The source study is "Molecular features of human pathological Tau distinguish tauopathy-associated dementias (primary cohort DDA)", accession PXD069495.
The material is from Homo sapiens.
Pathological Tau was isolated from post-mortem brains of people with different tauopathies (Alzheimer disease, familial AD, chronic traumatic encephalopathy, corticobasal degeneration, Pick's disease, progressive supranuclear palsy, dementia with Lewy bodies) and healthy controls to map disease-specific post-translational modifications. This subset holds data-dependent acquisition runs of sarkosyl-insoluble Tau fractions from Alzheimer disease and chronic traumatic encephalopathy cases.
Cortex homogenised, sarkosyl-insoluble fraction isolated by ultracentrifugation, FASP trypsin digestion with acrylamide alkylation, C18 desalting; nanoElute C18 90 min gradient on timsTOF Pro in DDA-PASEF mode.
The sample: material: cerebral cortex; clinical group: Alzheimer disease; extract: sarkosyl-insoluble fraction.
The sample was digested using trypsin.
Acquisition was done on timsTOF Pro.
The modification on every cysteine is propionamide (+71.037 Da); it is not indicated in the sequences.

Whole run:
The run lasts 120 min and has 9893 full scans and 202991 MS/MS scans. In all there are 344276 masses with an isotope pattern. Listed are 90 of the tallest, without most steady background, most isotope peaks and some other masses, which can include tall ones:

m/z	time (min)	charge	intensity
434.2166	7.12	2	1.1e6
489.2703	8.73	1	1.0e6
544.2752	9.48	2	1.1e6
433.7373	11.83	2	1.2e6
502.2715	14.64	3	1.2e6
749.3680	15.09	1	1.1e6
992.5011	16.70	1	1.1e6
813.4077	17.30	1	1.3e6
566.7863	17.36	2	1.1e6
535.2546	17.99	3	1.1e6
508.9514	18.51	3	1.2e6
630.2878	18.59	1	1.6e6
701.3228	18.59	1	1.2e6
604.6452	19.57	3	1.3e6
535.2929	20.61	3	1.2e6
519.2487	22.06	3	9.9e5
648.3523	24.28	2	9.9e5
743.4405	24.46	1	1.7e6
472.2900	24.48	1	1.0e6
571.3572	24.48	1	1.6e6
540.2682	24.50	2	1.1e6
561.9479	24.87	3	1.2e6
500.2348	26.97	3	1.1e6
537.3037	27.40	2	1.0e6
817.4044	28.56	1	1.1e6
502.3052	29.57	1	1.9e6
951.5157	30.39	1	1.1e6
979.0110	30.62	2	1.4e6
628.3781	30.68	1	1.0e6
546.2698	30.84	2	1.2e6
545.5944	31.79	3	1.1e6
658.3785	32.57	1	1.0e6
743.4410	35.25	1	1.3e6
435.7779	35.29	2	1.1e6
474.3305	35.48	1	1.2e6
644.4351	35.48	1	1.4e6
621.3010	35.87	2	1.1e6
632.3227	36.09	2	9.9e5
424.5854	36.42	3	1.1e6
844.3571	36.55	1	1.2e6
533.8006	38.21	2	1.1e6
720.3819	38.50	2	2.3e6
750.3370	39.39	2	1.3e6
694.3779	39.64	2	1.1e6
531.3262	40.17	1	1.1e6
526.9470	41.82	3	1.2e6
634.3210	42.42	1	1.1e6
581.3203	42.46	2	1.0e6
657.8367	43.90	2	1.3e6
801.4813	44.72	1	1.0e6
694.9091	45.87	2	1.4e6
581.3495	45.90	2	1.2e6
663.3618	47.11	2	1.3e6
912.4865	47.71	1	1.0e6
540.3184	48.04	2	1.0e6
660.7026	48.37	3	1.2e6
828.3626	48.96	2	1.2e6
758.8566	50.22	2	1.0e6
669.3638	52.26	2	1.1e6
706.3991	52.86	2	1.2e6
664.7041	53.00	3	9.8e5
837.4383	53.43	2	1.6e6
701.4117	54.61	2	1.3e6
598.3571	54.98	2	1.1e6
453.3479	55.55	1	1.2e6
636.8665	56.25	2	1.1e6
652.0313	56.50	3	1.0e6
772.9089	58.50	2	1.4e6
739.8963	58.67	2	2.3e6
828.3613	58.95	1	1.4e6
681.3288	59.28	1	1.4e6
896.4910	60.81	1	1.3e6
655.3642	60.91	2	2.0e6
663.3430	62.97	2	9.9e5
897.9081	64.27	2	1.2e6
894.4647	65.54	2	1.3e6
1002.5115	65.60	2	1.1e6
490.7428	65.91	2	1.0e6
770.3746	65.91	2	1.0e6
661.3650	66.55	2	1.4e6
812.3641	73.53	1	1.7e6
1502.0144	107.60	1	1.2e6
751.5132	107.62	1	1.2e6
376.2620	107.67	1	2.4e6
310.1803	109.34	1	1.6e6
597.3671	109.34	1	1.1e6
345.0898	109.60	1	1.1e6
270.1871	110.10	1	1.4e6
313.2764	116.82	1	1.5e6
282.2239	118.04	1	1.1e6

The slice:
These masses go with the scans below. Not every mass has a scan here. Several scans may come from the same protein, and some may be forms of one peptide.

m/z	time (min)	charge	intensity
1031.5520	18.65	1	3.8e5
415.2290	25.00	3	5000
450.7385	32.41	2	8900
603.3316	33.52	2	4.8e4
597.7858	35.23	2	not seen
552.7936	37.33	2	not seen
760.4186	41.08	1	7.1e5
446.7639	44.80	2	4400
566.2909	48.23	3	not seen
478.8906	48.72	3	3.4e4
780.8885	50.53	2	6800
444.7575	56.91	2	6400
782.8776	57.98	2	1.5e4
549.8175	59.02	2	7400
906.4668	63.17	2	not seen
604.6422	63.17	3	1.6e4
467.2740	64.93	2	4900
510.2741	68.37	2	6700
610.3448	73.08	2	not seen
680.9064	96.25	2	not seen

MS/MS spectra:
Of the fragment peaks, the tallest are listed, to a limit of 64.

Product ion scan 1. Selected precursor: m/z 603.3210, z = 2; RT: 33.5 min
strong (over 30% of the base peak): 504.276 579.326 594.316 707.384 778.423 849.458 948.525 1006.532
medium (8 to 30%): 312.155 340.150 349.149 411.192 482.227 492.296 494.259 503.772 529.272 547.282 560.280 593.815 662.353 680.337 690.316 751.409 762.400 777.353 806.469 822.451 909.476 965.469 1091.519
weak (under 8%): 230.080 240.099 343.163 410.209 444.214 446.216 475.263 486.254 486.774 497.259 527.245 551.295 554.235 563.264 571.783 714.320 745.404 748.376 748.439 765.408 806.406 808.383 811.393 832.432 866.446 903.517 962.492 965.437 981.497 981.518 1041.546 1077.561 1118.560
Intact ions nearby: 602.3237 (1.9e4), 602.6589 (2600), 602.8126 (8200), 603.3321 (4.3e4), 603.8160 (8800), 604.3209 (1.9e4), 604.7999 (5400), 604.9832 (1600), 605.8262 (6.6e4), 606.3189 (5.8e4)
Peptide: QEVAAQSGFIR - 99%
From: Long-chain-fatty-acid--CoA ligase ACSBG1 (ACSBG1, Q96GR2)
Peak labels: b2-H2O (240.099), b3-NH3 (340.150), b4-H2O (410.209), b4-NH3 (411.192), y4-NH3 (475.263), b5-NH3 (482.227), y4 (492.296), y5 (579.326), parent-H2O^2+ (594.316), y6 (707.384), y7 (778.423), y8-NH3 (832.432), y8 (849.458), y9 (948.525), y10 (1077.561)

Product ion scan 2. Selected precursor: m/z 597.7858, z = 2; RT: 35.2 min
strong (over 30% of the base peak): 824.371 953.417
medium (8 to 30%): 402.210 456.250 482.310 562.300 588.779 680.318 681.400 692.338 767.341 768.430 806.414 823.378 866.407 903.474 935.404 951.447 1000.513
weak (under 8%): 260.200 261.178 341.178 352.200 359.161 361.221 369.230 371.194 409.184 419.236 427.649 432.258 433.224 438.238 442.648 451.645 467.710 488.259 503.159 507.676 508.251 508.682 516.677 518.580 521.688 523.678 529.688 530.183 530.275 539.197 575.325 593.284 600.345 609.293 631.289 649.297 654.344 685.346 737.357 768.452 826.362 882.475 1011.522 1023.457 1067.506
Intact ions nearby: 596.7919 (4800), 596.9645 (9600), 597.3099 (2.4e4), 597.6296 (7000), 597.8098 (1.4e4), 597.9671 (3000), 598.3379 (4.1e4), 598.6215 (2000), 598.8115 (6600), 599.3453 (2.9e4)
Peptide: GALEGSSCPFR - 99%
From: Heme oxygenase 2 (HMOX2, P30519)
Peak labels: b4 (371.194), y3-NH3 (402.210), y3 (419.236), parent-H2O^2+ (588.779), y4 (593.284), y5 (680.318), y6 (767.341), y7 (824.371), y8-H2O (935.404), y8 (953.417)

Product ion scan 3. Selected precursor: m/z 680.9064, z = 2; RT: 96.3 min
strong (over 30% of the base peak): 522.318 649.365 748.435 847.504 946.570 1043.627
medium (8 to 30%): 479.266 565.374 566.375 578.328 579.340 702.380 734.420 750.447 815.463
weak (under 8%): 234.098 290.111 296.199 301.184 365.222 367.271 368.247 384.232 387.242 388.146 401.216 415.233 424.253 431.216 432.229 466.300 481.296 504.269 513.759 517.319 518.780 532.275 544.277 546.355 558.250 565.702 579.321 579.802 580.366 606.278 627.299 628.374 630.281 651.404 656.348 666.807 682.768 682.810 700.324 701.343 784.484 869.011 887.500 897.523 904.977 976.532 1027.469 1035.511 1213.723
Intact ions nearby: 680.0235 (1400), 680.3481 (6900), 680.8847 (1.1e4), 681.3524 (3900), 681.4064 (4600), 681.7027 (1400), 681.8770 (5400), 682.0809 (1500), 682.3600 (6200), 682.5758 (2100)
Peptide: FGIPVVVAVNAFK - 99%
From: C-1-tetrahydrofolate synthase, cytoplasmic (MTHFD1, P11586)
Peak labels: int. PVV (296.199), y3 (365.222), b4 (415.233), y8^2+ (424.253), int. PVVVA (466.300), y4 (479.266), y10^2+ (522.318), int. PVVVAV (565.374), y5 (578.328), y6 (649.365), y7 (748.435), y8 (847.504), y9 (946.570), y10 (1043.627), y12 (1213.723)

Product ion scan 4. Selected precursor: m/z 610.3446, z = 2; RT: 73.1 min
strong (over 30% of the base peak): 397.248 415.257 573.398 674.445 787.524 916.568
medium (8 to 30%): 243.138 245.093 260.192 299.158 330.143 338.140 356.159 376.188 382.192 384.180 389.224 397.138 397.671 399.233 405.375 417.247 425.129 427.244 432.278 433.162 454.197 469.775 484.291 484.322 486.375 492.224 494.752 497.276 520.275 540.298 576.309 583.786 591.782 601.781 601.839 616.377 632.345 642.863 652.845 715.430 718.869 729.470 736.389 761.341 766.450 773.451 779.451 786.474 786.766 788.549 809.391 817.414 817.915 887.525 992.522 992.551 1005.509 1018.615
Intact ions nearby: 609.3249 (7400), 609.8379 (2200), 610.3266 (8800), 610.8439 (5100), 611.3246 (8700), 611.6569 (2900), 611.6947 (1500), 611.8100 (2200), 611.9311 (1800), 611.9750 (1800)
Peptide: DSTEITSILLK - 99%
From: E3 ubiquitin-protein ligase HACE1 (HACE1, Q8IYU2)
Peak labels: y2 (260.192), int. ITSI (415.257), b4 (433.162), y5 (573.398), parent-NH3^2+ (601.839), y6 (674.445), y7 (787.524), y8 (916.568)

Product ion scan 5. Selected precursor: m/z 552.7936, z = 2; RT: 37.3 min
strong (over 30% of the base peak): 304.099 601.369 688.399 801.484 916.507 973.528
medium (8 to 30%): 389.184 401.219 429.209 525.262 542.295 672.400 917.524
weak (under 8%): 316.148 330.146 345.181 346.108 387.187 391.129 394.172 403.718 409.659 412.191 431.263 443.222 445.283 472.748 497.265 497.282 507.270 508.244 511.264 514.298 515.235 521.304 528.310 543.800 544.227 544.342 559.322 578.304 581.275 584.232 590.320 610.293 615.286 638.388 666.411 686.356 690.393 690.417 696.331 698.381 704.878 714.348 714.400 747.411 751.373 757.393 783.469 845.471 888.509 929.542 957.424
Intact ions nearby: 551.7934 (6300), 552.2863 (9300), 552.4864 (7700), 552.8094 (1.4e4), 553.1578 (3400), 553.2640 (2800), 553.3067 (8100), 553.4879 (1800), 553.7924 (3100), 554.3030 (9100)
Peptide: MGDLSGGQVLK - 99%
From: Heme oxygenase 2 (HMOX2, P30519)
Peak labels: b3 (304.099), int. DLS (316.148), y5 (544.342), y6 (601.369), y7 (688.399), y8-H2O (783.469), y8 (801.484), y9 (916.507), y10 (973.528)

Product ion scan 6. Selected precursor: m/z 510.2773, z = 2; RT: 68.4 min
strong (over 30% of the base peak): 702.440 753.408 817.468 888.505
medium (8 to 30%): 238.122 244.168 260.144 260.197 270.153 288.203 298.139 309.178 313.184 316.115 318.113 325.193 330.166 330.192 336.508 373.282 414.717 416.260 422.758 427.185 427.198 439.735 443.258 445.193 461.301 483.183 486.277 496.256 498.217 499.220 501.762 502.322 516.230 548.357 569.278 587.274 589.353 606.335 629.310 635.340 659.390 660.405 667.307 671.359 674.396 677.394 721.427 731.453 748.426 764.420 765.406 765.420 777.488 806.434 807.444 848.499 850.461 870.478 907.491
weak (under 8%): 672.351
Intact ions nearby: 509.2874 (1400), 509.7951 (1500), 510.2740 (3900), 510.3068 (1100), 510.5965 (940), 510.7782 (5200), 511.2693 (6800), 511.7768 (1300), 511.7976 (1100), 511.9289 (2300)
Peptide: MADLSELLK - 99%
From: Heme oxygenase 2 (HMOX2, P30519)
Peak labels: y2 (260.197), b3 (318.113), int. LSE (330.166), y3 (373.282), int. DLSE (445.193), parent-NH3^2+ (501.762), y4 (502.322), y5 (589.353), y6 (702.440), y7 (817.468), y8 (888.505)

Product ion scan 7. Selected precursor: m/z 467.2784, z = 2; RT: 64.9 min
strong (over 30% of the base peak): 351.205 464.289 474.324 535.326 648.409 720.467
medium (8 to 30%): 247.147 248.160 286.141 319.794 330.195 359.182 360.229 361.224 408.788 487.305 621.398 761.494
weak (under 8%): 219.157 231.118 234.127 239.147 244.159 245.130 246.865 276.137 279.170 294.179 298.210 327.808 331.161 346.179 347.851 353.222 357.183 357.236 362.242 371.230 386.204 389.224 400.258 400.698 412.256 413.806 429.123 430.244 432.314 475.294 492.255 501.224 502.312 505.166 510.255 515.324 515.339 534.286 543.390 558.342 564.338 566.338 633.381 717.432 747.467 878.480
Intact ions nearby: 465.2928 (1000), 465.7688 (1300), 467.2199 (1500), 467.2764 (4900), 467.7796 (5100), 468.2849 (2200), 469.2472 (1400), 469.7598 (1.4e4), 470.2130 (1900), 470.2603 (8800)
Peptide: GDLIALGFK - 99%
From: Long-chain-fatty-acid--CoA ligase ACSBG1 (ACSBG1, Q96GR2)
Peak labels: b3 (286.141), y2 (294.179), y3 (351.205), y4 (464.289), y5 (535.326), y6 (648.409), y7 (761.494)

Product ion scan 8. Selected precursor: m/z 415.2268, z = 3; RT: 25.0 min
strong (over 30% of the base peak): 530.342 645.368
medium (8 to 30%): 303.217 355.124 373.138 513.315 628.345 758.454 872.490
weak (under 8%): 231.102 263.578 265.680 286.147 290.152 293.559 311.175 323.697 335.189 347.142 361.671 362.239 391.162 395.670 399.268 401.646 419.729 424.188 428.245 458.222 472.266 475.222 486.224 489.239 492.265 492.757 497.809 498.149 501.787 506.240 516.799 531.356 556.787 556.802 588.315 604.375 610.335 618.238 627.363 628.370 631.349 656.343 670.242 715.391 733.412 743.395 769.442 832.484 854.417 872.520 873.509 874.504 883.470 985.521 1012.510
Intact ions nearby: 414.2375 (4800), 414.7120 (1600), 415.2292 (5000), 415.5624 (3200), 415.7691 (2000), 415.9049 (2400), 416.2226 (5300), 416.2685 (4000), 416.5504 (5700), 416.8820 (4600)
Peptide: LEENIDNIKR - 99%
From: DNA repair protein RAD50 (RAD50, Q92878)
Peak labels: y2 (303.217), int. EEN-H2O (355.124), int. EEN (373.138), y3-NH3 (399.268), y7-NH3^2+ (428.245), a4 (458.222), b4 (486.224), y8-H2O^2+ (492.265), y8-NH3^2+ (492.757), y4-NH3 (513.315), y4 (530.342), y9-H2O^2+ (556.787), y5-H2O (627.363), y5-NH3 (628.345), y5 (645.368), y6 (758.454), y7 (872.490)

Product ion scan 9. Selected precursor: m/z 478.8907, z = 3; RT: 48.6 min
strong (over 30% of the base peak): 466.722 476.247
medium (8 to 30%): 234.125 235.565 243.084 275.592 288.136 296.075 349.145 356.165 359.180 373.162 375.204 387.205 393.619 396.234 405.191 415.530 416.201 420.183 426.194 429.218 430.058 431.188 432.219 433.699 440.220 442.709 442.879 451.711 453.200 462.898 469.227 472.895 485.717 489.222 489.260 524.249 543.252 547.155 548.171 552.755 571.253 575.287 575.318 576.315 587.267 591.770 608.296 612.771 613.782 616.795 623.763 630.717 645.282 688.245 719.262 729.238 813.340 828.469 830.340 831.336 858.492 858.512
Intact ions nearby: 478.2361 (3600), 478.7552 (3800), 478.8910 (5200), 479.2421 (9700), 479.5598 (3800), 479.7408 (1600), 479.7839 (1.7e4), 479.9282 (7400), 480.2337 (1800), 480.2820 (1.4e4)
Peptide: unassigned

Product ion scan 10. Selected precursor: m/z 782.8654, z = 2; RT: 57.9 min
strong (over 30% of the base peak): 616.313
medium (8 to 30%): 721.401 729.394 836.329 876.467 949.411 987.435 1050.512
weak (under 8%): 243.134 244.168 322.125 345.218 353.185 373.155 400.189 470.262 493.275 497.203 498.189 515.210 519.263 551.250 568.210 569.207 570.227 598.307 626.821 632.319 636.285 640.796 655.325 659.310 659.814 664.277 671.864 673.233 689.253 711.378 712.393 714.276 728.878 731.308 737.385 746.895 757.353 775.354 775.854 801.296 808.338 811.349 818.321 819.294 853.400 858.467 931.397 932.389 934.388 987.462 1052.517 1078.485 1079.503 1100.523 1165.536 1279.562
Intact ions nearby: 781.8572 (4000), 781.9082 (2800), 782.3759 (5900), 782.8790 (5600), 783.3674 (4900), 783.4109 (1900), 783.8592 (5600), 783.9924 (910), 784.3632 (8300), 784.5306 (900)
Peptide: GDLNDCFIPCTPK - 99%
From: C-1-tetrahydrofolate synthase, cytoplasmic (MTHFD1, P11586)
Peak labels: y2 (244.168), int. CF (322.125), y3 (345.218), int. PCT (373.155), b4 (400.189), b5-H2O (497.203), b5-NH3 (498.189), b5 (515.210), y4 (519.263), y5-H2O (598.307), y5 (616.313), b6 (689.253), y6-H2O (711.378), y6 (729.394), b7-H2O (818.321), b7-NH3 (819.294), b7 (836.329), y7-H2O (858.467), y7 (876.467), b8-H2O (931.397), b8-NH3 (932.389), b8 (949.411), y8 (1050.512), y9 (1165.536), y10 (1279.562)

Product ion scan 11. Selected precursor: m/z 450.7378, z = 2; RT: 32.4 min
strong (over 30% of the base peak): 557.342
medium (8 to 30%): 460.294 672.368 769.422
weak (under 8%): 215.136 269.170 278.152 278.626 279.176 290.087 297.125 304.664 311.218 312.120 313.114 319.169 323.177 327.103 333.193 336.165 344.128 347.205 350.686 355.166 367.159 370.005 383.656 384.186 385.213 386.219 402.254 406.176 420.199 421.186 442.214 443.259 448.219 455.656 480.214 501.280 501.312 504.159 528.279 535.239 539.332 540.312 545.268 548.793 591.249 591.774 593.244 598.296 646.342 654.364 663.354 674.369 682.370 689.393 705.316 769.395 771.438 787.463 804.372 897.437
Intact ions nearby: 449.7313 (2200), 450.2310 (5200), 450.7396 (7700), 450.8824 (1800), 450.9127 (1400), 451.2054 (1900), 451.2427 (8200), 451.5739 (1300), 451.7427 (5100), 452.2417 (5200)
Peptide: MPDPITAR - 99%
From: Serine hydrolase RBBP9 (RBBP9, O75884)
Peak labels: y5^2+ (279.176), b3 (344.128), y3 (347.205), y7^2+ (385.213), y4-NH3 (443.259), y4 (460.294), y5-H2O (539.332), y5-NH3 (540.312), y5 (557.342), y6-H2O (654.364), y6 (672.368), y7 (769.422)

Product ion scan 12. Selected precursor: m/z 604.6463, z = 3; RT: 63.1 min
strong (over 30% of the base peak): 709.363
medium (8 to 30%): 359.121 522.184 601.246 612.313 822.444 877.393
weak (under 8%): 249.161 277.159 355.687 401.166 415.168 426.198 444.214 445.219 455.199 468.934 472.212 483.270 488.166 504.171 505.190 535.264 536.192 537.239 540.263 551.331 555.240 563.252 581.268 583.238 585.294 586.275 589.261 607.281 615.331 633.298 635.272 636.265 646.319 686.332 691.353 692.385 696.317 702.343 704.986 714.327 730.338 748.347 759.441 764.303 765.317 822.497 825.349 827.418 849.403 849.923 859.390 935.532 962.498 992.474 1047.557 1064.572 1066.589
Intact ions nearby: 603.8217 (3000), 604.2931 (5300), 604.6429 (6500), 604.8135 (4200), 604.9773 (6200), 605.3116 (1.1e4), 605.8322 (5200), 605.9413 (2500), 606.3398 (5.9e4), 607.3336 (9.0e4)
Peptide: IYGADDIELLPEAQHK - 99%
From: C-1-tetrahydrofolate synthase, cytoplasmic (MTHFD1, P11586)
Peak labels: a2 (249.161), b2 (277.159), int. GADD (359.121), int. PEAQ (426.198), y4 (483.270), y5 (612.313), b6 (635.272), y6-H2O (691.353), y6 (709.363), b7-H2O (730.338), b7 (748.347), y7 (822.444), a8 (849.403), y15^2+ (849.923), b8-H2O (859.390), b8 (877.393), y8 (935.532), y9-NH3 (1047.557), y9 (1064.572)

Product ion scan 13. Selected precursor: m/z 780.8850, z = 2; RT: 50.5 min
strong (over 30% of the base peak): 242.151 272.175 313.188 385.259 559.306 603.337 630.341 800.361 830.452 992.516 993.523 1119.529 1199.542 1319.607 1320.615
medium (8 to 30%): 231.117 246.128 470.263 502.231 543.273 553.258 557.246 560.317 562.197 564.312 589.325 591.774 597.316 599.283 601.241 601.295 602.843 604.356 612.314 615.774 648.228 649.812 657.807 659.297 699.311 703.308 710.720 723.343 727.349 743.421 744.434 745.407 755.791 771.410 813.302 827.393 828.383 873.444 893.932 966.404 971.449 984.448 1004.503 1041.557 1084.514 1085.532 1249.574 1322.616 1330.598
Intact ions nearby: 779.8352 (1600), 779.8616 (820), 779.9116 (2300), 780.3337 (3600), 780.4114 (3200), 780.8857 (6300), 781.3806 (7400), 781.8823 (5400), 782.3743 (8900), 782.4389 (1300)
Peptide: LQAEDCSIACLPR - 99%
From: Isoform 2 of Receptor-type tyrosine-protein phosphatase kappa (PTPRK, Q15262-2) (or a close relative)
Peak labels: b2 (242.151), y2 (272.175), b3 (313.188), y3 (385.259), b5 (557.246), y4 (559.306), y10-H2O^2+ (615.774), y5 (630.341), y6 (743.421), y7 (830.452), b9-H2O (984.448), y8 (1004.503), y9 (1119.529), y11 (1319.607), y11 M+1 (1320.615)

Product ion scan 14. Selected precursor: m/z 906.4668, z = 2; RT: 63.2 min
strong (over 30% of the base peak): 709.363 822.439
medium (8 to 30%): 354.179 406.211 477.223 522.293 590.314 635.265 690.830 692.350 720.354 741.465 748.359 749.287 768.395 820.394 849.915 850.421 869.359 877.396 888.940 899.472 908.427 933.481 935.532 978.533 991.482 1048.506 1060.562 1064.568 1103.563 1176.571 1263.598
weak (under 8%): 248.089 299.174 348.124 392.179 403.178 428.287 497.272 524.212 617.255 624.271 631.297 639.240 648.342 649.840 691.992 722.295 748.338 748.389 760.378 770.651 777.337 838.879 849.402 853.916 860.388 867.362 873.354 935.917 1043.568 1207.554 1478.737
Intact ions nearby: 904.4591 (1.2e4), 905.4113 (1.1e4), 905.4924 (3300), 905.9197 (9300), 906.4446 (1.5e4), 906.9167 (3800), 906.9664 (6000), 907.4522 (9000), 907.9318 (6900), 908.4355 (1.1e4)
Same neutral mass as scan 12, at another charge and at about the same time. Shared peaks include that scan's b6, b7, b8, y6, y7, y8, y9 and y15^2+.
Peptide: IYGADDIELLPEAQHK - 99%
From: C-1-tetrahydrofolate synthase, cytoplasmic (MTHFD1, P11586)
Peak labels: b6-H2O (617.255), b6 (635.265), y6-NH3 (692.350), y6 (709.363), a7 (720.354), b7 (748.359), y14^2+ (768.395), y7 (822.439), a8 (849.402), y15^2+ (849.915), y15^2+ M+1 (850.421), b8 (877.396), y8 (935.532), y9 (1064.568), b10 (1103.563), y13 (1478.737)

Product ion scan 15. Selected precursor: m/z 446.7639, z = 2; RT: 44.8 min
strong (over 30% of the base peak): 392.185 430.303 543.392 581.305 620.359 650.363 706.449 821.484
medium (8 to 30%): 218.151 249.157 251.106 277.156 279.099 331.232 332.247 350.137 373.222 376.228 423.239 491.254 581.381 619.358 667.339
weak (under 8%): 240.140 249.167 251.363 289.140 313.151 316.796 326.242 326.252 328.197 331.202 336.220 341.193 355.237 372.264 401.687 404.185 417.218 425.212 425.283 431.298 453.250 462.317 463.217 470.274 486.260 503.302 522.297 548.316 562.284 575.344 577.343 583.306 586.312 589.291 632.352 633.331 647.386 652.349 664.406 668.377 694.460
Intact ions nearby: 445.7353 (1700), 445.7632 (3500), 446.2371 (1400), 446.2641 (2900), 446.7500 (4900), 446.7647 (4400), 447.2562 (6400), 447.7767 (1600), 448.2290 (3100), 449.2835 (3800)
Peptide: ADYLVLAK - 99%
From: Long-chain-fatty-acid--CoA ligase ACSBG1 (ACSBG1, Q96GR2)
Peak labels: y2 (218.151), int. LVL (326.242), y3 (331.232), b3 (350.137), int. DYL (392.185), y4 (430.303), b4 (463.217), y5 (543.392), b5 (562.284), y6 (706.449), y7 (821.484)

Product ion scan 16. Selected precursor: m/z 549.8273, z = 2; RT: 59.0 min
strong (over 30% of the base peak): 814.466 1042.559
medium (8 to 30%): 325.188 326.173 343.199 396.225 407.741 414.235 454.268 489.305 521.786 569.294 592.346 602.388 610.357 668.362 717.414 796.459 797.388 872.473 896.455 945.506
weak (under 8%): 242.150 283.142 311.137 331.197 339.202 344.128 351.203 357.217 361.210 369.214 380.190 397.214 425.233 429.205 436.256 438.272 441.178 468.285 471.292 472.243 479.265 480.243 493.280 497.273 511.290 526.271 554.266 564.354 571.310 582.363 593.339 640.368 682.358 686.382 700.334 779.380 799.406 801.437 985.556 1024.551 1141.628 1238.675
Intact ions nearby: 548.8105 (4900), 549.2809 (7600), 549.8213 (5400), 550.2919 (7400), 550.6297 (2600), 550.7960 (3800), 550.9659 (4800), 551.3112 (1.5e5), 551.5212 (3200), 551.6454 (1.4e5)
Peptide: LLADELISPK - 90%
From: Phosphorylase b kinase regulatory subunit beta (PHKB, Q93100)
Peak labels: y3 (331.197), y9^2+ (493.280), y7 (801.437), y8 (872.473), y9 (985.556)

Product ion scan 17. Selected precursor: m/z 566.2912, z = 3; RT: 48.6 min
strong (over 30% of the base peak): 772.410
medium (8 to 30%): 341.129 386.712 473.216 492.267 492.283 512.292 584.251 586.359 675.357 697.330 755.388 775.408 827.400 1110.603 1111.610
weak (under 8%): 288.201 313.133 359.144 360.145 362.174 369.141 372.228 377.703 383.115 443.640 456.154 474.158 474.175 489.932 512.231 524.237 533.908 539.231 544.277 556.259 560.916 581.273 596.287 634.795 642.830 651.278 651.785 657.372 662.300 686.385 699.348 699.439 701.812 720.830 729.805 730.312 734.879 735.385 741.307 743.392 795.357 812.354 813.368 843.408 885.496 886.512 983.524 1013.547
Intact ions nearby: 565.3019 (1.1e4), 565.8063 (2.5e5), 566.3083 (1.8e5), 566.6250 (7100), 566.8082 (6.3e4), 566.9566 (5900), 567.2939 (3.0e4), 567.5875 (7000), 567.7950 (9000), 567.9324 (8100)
Peptide: IDPSCPQLPYTVHR - 99%
From: Long-chain-fatty-acid--CoA ligase ACSBG1 (ACSBG1, Q96GR2)
Peak labels: int. PYT (362.174), y6-H2O^2+ (377.703), y6^2+ (386.712), y4 (512.292), int. PSCPQ (584.251), y10^2+ (642.830), y5 (675.357), int. PSCPQL (697.330), y12^2+ (734.879), y12^2+ M+1 (735.385), y6-NH3 (755.388), y6 (772.410), b7 (812.354), y7 (885.496), y8 (1013.547), y9 (1110.603)

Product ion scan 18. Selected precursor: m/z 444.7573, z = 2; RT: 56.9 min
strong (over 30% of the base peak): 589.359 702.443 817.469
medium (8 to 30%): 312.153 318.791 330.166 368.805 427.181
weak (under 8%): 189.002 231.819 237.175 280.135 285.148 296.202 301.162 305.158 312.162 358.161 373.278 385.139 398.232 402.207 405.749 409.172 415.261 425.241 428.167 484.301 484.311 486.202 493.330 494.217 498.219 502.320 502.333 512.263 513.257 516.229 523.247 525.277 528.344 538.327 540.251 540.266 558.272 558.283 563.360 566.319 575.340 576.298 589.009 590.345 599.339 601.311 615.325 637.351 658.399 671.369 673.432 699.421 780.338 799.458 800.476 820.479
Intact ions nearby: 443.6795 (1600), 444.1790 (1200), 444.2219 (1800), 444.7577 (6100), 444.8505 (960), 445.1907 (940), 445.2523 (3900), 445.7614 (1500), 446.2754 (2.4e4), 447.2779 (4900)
Relative to scan 6, this peptide measures about 131.04 Da lighter. Recurring here: that scan's y3, y4, y5, y6 and y7.
Peptide: ADLSELLK - 99%
From: Heme oxygenase 2 (HMOX2, P30519) (or a close relative)
Peak labels: int. LSE-H2O (312.153), int. LSE (330.166), y3 (373.278), y4-H2O (484.311), b5-H2O (498.219), y4 (502.320), b5 (516.229), y5 (589.359), y6 (702.443), y7-H2O (799.458), y7 (817.469)

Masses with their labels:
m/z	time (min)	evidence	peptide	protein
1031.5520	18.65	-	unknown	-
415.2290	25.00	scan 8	LEENIDNIKR	RAD50
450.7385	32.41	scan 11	MPDPITAR	RBBP9
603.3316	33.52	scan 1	QEVAAQSGFIR	ACSBG1
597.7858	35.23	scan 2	GALEGSSCPFR	HMOX2
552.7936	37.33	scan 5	MGDLSGGQVLK	HMOX2
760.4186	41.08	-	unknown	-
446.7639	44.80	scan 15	ADYLVLAK	ACSBG1
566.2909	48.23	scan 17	IDPSCPQLPYTVHR	ACSBG1
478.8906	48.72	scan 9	unknown	-
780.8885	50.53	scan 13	LQAEDCSIACLPR	PTPRK (or a close relative)
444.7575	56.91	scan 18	ADLSELLK	HMOX2 (or a close relative)
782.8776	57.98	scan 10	GDLNDCFIPCTPK	MTHFD1
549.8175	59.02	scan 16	LLADELISPK	PHKB
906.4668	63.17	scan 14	IYGADDIELLPEAQHK	MTHFD1
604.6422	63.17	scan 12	IYGADDIELLPEAQHK	MTHFD1
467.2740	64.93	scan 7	GDLIALGFK	ACSBG1
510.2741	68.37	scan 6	MADLSELLK	HMOX2
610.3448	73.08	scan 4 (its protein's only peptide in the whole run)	DSTEITSILLK	HACE1 (rests on one peptide)
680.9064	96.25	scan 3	FGIPVVVAVNAFK	MTHFD1

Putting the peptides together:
- Scans 1, 7, 15 and 17: 4 peptides of Long-chain-fatty-acid--CoA ligase ACSBG1 (ACSBG1, Q96GR2). These scans cover residues 94-107, 117-125, 387-397 and 428-435 of its 724 residues.
- Scans 2, 5, 6 and 18: 4 peptides of Heme oxygenase 2 (HMOX2, P30519). These scans cover residues 30-38, 158-168 and 275-285 of its 316 residues. 1 of the peptides could also come from a close relative.
- Scans 3, 10, 12 and 14: 3 peptides of C-1-tetrahydrofolate synthase, cytoplasmic (MTHFD1, P11586). These scans cover residues 138-150, 748-760 and 833-848 of its 935 residues.